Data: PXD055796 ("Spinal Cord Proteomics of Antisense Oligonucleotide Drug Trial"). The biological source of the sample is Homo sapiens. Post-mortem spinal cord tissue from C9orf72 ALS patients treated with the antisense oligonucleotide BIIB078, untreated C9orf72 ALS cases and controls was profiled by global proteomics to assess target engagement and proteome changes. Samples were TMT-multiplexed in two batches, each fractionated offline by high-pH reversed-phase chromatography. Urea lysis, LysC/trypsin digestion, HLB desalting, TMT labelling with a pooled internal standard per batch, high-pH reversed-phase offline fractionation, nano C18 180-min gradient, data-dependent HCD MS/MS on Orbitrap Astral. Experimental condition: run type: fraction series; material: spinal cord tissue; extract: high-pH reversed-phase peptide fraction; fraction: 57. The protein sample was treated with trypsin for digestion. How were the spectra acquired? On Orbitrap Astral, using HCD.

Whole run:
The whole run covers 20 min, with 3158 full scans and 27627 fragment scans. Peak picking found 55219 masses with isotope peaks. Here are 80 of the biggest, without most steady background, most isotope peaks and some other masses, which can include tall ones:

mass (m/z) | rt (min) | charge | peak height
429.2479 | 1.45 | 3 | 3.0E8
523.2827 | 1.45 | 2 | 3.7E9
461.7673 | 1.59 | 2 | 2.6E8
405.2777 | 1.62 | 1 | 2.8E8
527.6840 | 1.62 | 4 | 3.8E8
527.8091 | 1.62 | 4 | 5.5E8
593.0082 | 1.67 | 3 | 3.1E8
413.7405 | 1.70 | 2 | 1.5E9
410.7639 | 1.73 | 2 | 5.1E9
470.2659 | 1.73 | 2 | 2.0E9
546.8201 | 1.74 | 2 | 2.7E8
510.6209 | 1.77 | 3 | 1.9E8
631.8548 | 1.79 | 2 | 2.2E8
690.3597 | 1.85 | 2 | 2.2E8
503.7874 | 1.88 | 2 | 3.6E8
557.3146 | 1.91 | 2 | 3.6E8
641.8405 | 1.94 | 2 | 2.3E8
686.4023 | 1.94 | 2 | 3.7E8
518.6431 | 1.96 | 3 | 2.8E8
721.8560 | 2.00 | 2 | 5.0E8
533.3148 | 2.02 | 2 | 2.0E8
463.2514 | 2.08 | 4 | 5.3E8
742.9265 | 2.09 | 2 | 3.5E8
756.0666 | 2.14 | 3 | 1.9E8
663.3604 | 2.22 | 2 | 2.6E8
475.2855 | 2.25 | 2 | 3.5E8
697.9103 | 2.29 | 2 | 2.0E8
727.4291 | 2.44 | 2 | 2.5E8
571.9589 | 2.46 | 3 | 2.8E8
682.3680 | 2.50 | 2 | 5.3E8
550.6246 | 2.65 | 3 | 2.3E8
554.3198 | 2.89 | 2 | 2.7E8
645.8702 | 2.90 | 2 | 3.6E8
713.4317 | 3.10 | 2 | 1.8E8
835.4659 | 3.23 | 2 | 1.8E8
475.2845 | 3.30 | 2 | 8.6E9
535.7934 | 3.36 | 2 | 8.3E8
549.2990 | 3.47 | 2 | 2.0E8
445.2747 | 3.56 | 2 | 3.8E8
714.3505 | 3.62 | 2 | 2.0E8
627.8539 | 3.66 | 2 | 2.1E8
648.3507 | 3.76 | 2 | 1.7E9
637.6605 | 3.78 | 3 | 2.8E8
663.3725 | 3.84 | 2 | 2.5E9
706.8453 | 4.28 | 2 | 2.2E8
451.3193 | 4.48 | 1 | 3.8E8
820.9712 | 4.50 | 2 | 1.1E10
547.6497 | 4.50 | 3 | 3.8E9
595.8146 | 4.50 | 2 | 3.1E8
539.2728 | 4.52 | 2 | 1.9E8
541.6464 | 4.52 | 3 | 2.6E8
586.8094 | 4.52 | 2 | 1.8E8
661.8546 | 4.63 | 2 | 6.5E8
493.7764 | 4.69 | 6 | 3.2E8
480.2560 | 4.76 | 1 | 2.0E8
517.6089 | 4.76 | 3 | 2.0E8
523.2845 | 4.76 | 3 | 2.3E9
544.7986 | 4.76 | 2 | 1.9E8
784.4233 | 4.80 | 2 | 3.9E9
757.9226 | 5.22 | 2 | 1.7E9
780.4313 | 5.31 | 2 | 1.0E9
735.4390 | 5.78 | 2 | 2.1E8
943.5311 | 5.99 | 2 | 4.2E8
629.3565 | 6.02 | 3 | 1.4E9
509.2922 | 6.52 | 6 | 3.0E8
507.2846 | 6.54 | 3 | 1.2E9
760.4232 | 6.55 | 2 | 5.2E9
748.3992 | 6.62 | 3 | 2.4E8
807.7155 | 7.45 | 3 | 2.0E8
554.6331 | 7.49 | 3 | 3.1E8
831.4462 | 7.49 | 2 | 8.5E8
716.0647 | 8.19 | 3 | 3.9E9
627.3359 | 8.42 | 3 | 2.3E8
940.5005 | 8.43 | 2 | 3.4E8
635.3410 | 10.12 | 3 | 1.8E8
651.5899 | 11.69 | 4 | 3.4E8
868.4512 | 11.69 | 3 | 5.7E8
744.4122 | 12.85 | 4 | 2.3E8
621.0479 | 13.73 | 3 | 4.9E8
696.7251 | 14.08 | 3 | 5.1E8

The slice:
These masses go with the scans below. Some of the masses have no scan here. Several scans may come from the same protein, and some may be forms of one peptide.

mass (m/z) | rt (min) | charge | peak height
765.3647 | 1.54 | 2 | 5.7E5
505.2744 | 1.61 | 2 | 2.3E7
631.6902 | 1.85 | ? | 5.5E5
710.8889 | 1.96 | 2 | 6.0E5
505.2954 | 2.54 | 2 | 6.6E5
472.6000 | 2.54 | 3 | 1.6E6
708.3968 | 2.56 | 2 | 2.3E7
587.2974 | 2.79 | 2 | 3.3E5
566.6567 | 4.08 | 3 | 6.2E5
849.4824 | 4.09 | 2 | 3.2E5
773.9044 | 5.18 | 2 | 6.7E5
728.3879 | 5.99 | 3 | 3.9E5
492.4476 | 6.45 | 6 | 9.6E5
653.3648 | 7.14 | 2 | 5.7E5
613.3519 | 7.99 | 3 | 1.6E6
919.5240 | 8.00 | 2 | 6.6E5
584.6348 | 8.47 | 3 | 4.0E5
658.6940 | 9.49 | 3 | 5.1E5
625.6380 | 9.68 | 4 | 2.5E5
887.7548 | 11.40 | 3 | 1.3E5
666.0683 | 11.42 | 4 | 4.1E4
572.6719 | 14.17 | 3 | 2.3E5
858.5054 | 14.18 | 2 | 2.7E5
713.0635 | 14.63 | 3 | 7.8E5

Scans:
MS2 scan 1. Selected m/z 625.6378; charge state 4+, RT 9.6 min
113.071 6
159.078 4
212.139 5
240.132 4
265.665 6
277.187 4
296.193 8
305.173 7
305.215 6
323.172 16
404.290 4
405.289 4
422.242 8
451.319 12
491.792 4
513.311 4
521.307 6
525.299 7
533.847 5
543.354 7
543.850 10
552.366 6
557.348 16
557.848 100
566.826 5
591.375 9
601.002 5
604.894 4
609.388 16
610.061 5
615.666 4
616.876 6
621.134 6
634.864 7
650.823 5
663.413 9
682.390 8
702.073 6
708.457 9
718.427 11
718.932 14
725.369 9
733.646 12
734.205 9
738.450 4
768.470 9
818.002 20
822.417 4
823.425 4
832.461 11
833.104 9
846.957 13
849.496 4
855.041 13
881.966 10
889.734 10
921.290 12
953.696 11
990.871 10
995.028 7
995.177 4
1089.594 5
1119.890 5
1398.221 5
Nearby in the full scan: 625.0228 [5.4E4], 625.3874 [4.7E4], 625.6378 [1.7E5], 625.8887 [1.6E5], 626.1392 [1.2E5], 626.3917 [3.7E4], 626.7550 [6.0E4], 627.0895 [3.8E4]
What it could be: {"[TMTpro]-FVMK[TMTpro]PPQVVRVGTK[TMTpro] selected as M+1": "moderate", "[TMTpro]-FVMK[TMTpro]PPQ[Deamidated]VVRVGTK[TMTpro]": "very weak"}
Either deamidation, or the instrument picked a heavier isotope.
From: Eukaryotic translation initiation factor 2 subunit 2 (EIF2S2, P20042)
What each peak is (first sequence):
* 451.319 = y1
* 552.366 = y2
* 609.388 = y3
* 708.457 = y4
* 682.390 = b3
* 557.848 = b4^2+
* 718.932 = b7^2+
* 768.470 = b8^2+
* 818.002 = b9^2+
* 591.375 = y3-H2O
* 296.193 = y3-H2O^2+
* 621.134 = prec-NH3^4+
* 323.172 = int PPQ
* 422.242 = int PPQV
* 521.307 = int PPQVV
* 663.413 = int VMK[TMTpro]
* 305.215 = cleaved tag

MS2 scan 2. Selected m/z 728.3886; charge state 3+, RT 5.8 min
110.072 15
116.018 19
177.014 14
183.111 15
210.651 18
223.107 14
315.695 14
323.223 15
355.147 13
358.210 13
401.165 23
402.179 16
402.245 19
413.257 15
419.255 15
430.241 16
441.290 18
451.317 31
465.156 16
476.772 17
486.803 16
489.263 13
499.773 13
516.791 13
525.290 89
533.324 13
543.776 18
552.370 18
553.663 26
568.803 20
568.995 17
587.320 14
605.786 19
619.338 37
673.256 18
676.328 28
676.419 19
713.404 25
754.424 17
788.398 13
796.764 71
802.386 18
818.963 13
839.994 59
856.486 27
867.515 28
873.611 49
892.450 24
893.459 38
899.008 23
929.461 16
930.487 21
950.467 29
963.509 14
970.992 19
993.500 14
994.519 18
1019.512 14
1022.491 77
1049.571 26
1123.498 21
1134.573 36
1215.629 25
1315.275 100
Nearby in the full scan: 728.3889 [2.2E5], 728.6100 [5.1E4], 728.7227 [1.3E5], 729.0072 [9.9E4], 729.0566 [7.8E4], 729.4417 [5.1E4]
What it could be: {"[TMTpro]-NAELC[Carbamidomethyl]EIPPTSDTK[TMTpro]": "very strong"}
From: UBX domain-containing protein 4 (UBXN4, Q92575)
What each peak is:
* 451.317 = y1
* 552.370 = y2
* 754.424 = y4
* 476.772 = y6^2+
* 1049.571 = y7
* 525.290 = y7^2+
* 419.255 = b1
* 619.338 = b3
* 892.450 = b5
* 1134.573 = b7

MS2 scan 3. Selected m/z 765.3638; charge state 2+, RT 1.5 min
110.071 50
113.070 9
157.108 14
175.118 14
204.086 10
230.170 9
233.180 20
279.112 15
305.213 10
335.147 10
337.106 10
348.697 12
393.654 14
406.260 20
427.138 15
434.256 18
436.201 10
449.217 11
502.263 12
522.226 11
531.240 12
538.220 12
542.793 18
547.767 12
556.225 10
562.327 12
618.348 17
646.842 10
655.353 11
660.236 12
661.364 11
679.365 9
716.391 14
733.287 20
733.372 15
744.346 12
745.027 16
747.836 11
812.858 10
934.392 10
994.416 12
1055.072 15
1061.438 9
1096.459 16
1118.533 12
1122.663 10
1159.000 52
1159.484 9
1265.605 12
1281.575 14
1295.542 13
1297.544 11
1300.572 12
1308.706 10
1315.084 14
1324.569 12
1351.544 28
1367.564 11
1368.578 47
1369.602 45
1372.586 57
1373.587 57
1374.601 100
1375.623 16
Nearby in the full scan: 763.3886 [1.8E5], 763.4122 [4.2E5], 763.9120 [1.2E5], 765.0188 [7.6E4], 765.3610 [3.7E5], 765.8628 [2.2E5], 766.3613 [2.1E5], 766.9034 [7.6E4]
What it could be: {"[TMTpro]-EYVTC[Carbamidomethyl]HTC[Carbamidomethyl]R": "strong"}
From: Eukaryotic translation initiation factor 2 subunit 2 (EIF2S2, P20042)
What each peak is:
* 175.118 = y1
* 335.147 = y2
* 436.201 = y3
* 733.287 = y5
* 1096.459 = y8
* 434.256 = b1
* 547.767 = b6^2+
* 157.108 = y1-H2O
* 556.225 = y4-NH3
* 406.260 = a1
* 110.071 = imm H
* 305.213 = cleaved tag

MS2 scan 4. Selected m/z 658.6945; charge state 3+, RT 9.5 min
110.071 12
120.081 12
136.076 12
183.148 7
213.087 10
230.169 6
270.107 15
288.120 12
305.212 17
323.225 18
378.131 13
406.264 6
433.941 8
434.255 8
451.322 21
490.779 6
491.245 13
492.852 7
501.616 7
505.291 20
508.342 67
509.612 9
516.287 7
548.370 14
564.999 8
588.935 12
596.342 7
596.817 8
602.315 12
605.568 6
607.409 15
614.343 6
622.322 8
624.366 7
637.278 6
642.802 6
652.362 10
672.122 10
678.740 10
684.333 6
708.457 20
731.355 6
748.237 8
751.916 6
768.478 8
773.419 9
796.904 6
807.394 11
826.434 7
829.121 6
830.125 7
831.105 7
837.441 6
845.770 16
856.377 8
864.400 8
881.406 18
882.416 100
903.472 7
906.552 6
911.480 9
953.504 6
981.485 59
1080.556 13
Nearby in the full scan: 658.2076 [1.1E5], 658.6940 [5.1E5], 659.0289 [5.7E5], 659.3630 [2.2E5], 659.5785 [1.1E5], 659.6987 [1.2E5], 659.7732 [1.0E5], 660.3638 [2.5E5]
What it could be: {"[TMTpro]-EAFDDVVGETVGK[TMTpro]": "very strong"}
From: Microtubule-associated protein 4 (MAP4, P27816)
What each peak is:
* 451.322 = y1
* 508.342 = y2
* 607.409 = y3
* 708.457 = y4
* 434.255 = b1
* 505.291 = b2
* 652.362 = b3
* 882.416 = b5
* 981.485 = b6
* 1080.556 = b7
* 864.400 = b5-H2O
* 406.264 = a1
* 624.366 = a3
* 270.107 = int GET-H2O
* 288.120 = int GET
* 378.131 = int FDD
* 120.081 = imm F
* 305.212 = cleaved tag

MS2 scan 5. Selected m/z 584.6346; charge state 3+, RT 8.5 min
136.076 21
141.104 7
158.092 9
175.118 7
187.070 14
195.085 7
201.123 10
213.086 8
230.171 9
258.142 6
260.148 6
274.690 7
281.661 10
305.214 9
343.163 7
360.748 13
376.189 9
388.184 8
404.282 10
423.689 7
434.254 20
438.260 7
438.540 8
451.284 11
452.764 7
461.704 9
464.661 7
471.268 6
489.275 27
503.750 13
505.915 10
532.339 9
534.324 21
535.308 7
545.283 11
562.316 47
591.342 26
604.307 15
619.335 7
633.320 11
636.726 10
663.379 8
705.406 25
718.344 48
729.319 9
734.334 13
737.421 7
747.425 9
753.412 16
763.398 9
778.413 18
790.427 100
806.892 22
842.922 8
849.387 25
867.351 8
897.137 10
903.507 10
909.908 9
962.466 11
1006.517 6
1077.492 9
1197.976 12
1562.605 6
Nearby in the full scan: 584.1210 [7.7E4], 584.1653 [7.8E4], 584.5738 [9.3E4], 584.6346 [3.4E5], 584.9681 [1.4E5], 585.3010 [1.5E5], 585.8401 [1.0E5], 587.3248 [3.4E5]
What it could be: {"[TMTpro]-EQLDIMNDLSNR": "very strong"}
From: Tripartite motif-containing protein 14 (TRIM14, Q14142)
What each peak is:
* 175.118 = y1
* 376.189 = y3
* 489.275 = y4
* 604.307 = y5
* 718.344 = y6
* 849.387 = y7
* 962.466 = y8
* 1077.492 = y9
* 434.254 = b1
* 562.316 = b2
* 790.427 = b4
* 903.507 = b5
* 158.092 = y1-NH3
* 471.268 = y4-H2O
* 545.283 = b2-NH3
* 534.324 = a2
* 201.123 = int LS
* 305.214 = cleaved tag
Another precursor seems to contribute: [TMTpro]-VAGMDVELTVEER, 3+, precursor 584.64. Ions: b3 532.339, y5 633.320, b4 663.379, b7 1006.517

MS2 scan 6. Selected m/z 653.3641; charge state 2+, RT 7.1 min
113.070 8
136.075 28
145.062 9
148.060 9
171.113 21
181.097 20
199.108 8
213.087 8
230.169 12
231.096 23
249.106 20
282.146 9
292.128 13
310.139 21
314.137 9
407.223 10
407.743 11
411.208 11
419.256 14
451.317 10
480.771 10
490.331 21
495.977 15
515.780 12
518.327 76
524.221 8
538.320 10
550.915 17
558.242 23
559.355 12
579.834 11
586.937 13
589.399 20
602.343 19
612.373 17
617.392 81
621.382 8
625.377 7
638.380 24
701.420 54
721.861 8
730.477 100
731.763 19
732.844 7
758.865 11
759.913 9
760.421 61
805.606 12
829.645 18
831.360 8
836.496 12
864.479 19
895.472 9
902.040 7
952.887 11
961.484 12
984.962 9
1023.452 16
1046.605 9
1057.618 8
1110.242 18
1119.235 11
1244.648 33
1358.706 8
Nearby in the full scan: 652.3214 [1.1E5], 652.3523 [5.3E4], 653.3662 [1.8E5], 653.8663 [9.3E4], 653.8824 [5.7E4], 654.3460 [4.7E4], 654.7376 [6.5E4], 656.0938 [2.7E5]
What it could be: {"[TMTpro]-NVVLPTETE": "very strong"}
From: Microtubule-associated protein 4 (MAP4, P27816)
What each peak is:
* 148.060 = y1
* 249.106 = y2
* 419.256 = b1
* 518.327 = b2
* 617.392 = b3
* 730.477 = b4
* 1057.618 = b7
* 231.096 = y2-H2O
* 558.242 = y5-H2O
* 490.331 = a2
* 589.399 = a3

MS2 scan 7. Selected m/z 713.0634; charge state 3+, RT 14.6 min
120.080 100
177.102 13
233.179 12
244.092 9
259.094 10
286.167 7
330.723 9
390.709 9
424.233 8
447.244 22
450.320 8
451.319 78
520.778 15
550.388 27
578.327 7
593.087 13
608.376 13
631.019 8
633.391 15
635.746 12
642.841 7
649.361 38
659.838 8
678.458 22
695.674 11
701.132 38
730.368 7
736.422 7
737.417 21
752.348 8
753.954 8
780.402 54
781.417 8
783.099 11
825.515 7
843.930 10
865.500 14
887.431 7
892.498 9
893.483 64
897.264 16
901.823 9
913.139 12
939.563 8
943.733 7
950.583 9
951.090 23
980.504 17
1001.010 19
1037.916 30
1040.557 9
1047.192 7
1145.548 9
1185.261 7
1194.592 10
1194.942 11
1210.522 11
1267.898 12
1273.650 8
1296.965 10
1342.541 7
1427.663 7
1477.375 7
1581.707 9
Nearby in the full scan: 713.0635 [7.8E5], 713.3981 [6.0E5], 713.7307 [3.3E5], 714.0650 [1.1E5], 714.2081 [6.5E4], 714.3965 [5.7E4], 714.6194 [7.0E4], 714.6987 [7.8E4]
What it could be: {"[TMTpro]-SWAMLFASGGFQVK[TMTpro]": "very strong"}
From: Lambda-crystallin homolog (CRYL1, Q9Y2S2)
What each peak is:
* 451.319 = y1
* 550.388 = y2
* 825.515 = y4
* 939.563 = y6
* 578.327 = b2
* 649.361 = b3
* 780.402 = b4
* 893.483 = b5
* 1040.557 = b6
* 865.500 = y5-NH3
* 120.080 = imm F

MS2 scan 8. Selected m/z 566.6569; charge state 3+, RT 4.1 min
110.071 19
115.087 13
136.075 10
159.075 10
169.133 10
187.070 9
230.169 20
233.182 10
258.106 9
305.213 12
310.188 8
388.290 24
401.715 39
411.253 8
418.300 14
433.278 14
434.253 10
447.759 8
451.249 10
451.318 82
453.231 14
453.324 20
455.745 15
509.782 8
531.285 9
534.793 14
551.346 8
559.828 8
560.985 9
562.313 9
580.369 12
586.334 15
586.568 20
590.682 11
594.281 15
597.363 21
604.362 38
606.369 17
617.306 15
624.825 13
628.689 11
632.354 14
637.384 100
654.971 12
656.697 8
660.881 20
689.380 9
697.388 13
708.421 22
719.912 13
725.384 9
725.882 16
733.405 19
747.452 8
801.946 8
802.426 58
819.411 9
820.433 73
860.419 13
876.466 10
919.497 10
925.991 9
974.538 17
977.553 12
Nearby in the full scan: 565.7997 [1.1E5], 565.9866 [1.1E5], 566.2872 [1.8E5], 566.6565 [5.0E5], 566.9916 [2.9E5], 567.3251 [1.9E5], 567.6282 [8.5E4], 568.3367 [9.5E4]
What it could be: {"[TMTpro]-IGEESVAAGEK[TMTpro]": "very strong"}
From: Inositol monophosphatase 1 (IMPA1, P29218)
What each peak is:
* 451.318 = y1
* 580.369 = y2
* 637.384 = y3
* 708.421 = y4
* 418.300 = b1
* 604.362 = b3
* 733.405 = b4
* 820.433 = b5
* 919.497 = b6
* 310.188 = y3-H2O^2+
* 802.426 = b5-H2O
* 560.985 = prec-NH3^3+
* 258.106 = int AGE
* 305.213 = cleaved tag

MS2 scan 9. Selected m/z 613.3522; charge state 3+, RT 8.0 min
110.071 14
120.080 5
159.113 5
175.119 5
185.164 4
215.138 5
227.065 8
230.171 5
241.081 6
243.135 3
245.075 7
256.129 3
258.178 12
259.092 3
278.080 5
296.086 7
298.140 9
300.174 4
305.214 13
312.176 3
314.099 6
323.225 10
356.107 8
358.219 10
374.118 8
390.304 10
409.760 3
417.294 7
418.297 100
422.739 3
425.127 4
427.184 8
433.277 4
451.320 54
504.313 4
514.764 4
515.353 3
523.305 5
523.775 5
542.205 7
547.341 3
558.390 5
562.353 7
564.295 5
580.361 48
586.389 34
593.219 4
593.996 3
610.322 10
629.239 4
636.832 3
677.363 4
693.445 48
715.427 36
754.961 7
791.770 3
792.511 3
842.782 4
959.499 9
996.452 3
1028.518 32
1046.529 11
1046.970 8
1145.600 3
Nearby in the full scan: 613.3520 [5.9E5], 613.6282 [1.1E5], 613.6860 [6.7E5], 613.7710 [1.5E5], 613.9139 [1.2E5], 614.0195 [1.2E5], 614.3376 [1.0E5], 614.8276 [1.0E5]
What it could be: {"[TMTpro]-LPAEEDSVLEK[TMTpro]": "very strong"}
From: Microtubule-associated protein 4 (MAP4, P27816)
What each peak is:
* 451.320 = y1
* 580.361 = y2
* 693.445 = y3
* 792.511 = y4
* 418.297 = b1
* 515.353 = b2
* 586.389 = b3
* 715.427 = b4
* 959.499 = b6
* 1046.529 = b7
* 1145.600 = b8
* 562.353 = y2-H2O
* 1028.518 = b7-H2O
* 390.304 = a1
* 558.390 = a3
* 215.138 = int LE-CO
* 227.065 = int ED-H2O
* 241.081 = int EE-H2O
* 243.135 = int LE
* 245.075 = int ED
* 259.092 = int EE
* 298.140 = int PAE
* 356.107 = int EED-H2O
* 374.118 = int EED
* 427.184 = int PAEE
* 542.205 = int PAEED
* 629.239 = int PAEEDS
* 305.214 = cleaved tag

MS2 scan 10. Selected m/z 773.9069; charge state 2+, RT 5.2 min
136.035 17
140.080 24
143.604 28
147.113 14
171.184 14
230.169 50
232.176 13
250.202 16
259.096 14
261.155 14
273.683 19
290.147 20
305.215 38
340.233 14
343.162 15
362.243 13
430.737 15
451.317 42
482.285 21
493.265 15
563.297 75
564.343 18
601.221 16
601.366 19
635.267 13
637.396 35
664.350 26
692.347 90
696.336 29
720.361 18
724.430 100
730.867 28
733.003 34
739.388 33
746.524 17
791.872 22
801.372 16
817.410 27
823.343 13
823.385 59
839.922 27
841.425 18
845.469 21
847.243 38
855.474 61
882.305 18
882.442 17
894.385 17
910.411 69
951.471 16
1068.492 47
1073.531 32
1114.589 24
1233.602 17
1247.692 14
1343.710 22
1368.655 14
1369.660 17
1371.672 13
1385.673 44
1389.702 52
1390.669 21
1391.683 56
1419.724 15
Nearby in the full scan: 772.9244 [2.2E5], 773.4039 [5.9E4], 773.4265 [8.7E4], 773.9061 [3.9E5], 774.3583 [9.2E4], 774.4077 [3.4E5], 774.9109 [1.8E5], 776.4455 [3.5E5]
What it could be: {"[TMTpro]-EEEMSWK[TMTpro]": "strong"}
From: BRISC and BRCA1-A complex member 1 (BABAM1, Q9NWV8)
What each peak is:
* 451.317 = y1
* 637.396 = y2
* 724.430 = y3
* 855.474 = y4
* 563.297 = b2
* 692.347 = b3
* 823.385 = b4
* 910.411 = b5
* 664.350 = a3
* 305.215 = cleaved tag

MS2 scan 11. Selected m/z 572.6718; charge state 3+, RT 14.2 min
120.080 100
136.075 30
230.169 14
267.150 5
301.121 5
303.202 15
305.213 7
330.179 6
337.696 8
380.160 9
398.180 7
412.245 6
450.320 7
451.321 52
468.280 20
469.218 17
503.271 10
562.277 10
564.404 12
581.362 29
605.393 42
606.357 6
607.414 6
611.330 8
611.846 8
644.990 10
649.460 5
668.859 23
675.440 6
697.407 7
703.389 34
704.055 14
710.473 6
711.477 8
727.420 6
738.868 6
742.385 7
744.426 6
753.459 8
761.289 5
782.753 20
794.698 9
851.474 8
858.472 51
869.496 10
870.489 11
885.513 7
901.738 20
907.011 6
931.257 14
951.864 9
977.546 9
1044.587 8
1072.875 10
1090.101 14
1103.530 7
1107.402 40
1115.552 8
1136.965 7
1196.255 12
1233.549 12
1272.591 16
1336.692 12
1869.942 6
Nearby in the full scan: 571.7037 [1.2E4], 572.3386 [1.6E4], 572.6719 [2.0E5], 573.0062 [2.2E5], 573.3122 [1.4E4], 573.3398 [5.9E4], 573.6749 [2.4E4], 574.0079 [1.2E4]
What it could be: {"[TMTpro]-YLYNFFLK[TMTpro]": "very strong"}
From: TBC domain-containing protein kinase-like protein (TBCK, Q8TEA7)
What each peak is:
* 451.321 = y1
* 564.404 = y2
* 711.477 = y3
* 468.280 = b1
* 581.362 = b2
* 744.426 = b3
* 858.472 = b4
* 120.080 = imm F
* 136.075 = imm Y
* 305.213 = cleaved tag

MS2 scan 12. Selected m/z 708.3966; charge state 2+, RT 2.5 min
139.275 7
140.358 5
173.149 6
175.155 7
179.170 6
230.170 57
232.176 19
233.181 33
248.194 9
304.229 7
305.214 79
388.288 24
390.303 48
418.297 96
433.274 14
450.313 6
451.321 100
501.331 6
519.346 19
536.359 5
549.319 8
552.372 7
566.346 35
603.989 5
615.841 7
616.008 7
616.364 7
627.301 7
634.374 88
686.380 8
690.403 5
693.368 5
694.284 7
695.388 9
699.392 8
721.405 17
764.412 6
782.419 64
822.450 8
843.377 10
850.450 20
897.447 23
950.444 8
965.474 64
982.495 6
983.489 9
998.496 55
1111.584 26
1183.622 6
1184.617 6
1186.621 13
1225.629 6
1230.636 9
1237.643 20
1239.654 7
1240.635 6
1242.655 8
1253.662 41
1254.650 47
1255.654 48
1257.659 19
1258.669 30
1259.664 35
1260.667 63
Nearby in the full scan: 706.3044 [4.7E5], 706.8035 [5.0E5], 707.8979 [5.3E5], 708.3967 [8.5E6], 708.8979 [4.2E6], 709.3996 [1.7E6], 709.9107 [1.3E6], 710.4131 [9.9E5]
What it could be: {"[TMTpro]-ITDSEDK[TMTpro]": "very strong"}
From: Basigin (BSG, P35613)
What each peak is:
* 451.321 = y1
* 566.346 = y2
* 695.388 = y3
* 782.419 = y4
* 897.447 = y5
* 998.496 = y6
* 418.297 = b1
* 519.346 = b2
* 634.374 = b3
* 721.405 = b4
* 850.450 = b5
* 965.474 = b6
* 549.319 = y2-NH3
* 764.412 = y4-H2O
* 501.331 = b2-H2O
* 616.364 = b3-H2O
* 390.303 = a1
* 822.450 = a5
* 699.392 = prec-H2O^2+
* 305.214 = cleaved tag

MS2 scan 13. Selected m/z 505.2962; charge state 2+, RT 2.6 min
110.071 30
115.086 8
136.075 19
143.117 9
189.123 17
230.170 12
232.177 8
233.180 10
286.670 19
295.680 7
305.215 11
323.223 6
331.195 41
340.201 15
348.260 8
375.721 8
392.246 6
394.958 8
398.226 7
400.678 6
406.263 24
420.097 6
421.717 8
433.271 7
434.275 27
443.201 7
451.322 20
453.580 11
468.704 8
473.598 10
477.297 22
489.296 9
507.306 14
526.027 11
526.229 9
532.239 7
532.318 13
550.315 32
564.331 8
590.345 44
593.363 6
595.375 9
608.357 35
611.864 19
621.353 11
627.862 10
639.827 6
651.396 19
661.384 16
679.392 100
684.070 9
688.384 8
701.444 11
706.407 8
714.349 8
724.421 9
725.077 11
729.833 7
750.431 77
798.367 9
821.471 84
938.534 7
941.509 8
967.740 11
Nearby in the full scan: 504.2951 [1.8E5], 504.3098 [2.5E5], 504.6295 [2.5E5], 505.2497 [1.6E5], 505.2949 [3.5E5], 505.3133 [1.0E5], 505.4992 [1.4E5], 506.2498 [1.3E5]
What it could be: {"[TMTpro]-TTTAAAVA": "very strong"}
From: Microtubule-associated protein 4 (MAP4, P27816)
What each peak is:
* 189.123 = y2
* 331.195 = y4
* 406.263 = b1
* 507.306 = b2
* 608.357 = b3
* 679.392 = b4
* 750.431 = b5
* 821.471 = b6
* 489.296 = b2-H2O
* 590.345 = b3-H2O
* 661.384 = b4-H2O
* 651.396 = a4
* 305.215 = cleaved tag

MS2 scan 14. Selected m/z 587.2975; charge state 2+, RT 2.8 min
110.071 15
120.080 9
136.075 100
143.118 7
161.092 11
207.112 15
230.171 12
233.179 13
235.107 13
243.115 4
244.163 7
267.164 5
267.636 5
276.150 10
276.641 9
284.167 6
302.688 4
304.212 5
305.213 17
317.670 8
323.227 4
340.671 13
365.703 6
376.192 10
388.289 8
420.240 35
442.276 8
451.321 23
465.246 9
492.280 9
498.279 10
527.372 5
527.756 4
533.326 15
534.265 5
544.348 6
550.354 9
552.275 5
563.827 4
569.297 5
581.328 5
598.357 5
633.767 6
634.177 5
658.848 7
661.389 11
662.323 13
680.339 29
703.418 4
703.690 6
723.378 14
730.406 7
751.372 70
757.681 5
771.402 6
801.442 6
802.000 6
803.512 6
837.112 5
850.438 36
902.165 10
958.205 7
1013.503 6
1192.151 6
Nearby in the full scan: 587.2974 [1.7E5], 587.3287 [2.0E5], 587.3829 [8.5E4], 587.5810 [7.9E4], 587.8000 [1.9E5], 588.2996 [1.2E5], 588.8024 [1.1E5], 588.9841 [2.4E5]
What it could be: {"[TMTpro]-C[Carbamidomethyl]SQAVYAA": "very strong"}
From: Cysteine and glycine-rich protein 1 (CSRP1, P21291)
What each peak is:
* 161.092 = y2
* 465.246 = b1
* 552.275 = b2
* 680.339 = b3
* 751.372 = b4
* 850.438 = b5
* 1013.503 = b6
* 534.265 = b2-H2O
* 662.323 = b3-H2O
* 723.378 = a4
* 136.075 = imm Y
* 305.213 = cleaved tag

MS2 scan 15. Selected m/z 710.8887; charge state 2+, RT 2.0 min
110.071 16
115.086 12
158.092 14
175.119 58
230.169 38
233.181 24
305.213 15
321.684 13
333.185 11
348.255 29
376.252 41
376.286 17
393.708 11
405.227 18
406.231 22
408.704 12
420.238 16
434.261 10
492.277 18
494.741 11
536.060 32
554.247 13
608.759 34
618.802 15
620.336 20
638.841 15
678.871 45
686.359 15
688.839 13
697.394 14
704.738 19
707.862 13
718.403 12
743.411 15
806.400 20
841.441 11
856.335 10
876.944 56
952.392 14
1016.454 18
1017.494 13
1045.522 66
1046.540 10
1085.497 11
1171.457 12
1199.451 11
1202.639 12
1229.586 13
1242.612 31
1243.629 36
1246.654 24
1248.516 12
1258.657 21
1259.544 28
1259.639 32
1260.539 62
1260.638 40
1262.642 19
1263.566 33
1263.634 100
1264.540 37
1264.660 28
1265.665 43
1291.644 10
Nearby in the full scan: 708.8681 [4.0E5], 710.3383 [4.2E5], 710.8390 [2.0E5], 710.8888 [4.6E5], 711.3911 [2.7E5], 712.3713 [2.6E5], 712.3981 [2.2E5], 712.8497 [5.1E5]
What it could be: {"[TMTpro]-APAAGESLSGTR": "strong"}
From: TBC1 domain family member 10A (TBC1D10A, Q9BXI6)
What each peak is:
* 175.119 = y1
* 333.185 = y3
* 620.336 = y6
* 806.400 = y8
* 1045.522 = y11
* 376.252 = b1
* 1246.654 = b11
* 158.092 = y1-NH3
* 348.255 = a1
* 305.213 = cleaved tag

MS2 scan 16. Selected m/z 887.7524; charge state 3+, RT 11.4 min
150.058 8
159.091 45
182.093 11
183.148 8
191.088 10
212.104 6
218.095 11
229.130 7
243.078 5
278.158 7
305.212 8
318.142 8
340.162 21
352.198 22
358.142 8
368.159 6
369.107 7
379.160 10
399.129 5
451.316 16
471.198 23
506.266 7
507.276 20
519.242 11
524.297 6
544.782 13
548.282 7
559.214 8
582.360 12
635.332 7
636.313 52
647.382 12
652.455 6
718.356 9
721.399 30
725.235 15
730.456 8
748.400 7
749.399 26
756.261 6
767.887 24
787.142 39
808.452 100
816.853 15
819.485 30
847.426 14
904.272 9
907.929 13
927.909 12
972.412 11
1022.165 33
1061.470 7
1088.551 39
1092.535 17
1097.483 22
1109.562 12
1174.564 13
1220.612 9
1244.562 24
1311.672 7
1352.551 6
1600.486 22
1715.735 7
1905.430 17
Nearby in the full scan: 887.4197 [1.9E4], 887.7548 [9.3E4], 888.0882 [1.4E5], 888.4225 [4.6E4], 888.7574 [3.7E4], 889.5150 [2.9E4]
What it could be: {"[TMTpro]-SDELPNQMSMDDWPEMK[TMTpro]": "very strong"}
From: Alpha-methylacyl-CoA racemase (AMACR, Q9UHK6)
What each peak is:
* 451.316 = y1
* 582.360 = y2
* 808.452 = y4
* 1109.562 = y6
* 507.276 = b2
* 636.313 = b3
* 749.399 = b4
* 1088.551 = b7
* 1092.535 = y6-NH3
* 721.399 = a4
* 340.162 = int PNQ
* 358.142 = int PEM
* 471.198 = int PNQM
* 159.091 = imm W
* 305.212 = cleaved tag

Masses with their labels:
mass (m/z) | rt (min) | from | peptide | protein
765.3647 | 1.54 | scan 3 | [TMTpro]-EYVTC[Carbamidomethyl]HTC[Carbamidomethyl]R | EIF2S2
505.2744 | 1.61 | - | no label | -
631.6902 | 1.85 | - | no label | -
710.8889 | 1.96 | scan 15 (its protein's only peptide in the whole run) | [TMTpro]-APAAGESLSGTR | TBC1D10A (rests on one peptide)
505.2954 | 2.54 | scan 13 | [TMTpro]-TTTAAAVA | MAP4
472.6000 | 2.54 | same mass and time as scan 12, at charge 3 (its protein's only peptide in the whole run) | [TMTpro]-ITDSEDK[TMTpro] | BSG (rests on one peptide)
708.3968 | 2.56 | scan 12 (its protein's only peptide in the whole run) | [TMTpro]-ITDSEDK[TMTpro] | BSG (rests on one peptide)
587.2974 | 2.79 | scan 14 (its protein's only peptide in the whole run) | [TMTpro]-C[Carbamidomethyl]SQAVYAA | CSRP1 (rests on one peptide)
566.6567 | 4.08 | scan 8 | [TMTpro]-IGEESVAAGEK[TMTpro] | IMPA1
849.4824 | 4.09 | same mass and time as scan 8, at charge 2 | [TMTpro]-IGEESVAAGEK[TMTpro] | IMPA1
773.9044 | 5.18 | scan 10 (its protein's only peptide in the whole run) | [TMTpro]-EEEMSWK[TMTpro] | BABAM1 (rests on one peptide)
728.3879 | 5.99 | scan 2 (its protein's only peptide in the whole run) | [TMTpro]-NAELC[Carbamidomethyl]EIPPTSDTK[TMTpro] | UBXN4 (rests on one peptide)
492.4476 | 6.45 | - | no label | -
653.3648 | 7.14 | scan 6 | [TMTpro]-NVVLPTETE | MAP4
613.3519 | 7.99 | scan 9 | [TMTpro]-LPAEEDSVLEK[TMTpro] | MAP4
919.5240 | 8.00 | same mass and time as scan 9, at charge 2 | [TMTpro]-LPAEEDSVLEK[TMTpro] | MAP4
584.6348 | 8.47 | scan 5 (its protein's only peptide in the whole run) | [TMTpro]-EQLDIMNDLSNR | TRIM14 (rests on one peptide)
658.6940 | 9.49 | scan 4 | [TMTpro]-EAFDDVVGETVGK[TMTpro] | MAP4
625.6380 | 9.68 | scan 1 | [TMTpro]-FVMK[TMTpro]PPQVVRVGTK[TMTpro] selected as M+1 (uncertain) | EIF2S2
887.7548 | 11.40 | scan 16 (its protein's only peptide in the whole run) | [TMTpro]-SDELPNQMSMDDWPEMK[TMTpro] | AMACR (rests on one peptide)
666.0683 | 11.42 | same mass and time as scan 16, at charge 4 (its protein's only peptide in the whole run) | [TMTpro]-SDELPNQMSMDDWPEMK[TMTpro] | AMACR (rests on one peptide)
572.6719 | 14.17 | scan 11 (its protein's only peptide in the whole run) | [TMTpro]-YLYNFFLK[TMTpro] | TBCK (rests on one peptide)
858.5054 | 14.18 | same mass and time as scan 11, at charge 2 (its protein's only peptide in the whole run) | [TMTpro]-YLYNFFLK[TMTpro] | TBCK (rests on one peptide)
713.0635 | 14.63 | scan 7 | [TMTpro]-SWAMLFASGGFQVK[TMTpro] | CRYL1

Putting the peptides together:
- Scans 1 and 3: 2 peptides of Eukaryotic translation initiation factor 2 subunit 2 (EIF2S2, P20042). These scans cover residues 202-215 and 277-285 of its 333 residues.
- Scans 4, 6, 9 and 13: 4 peptides of Microtubule-associated protein 4 (MAP4, P27816). These scans cover residues 32-44, 333-341, 637-647 and 810-817 of its 1152 residues.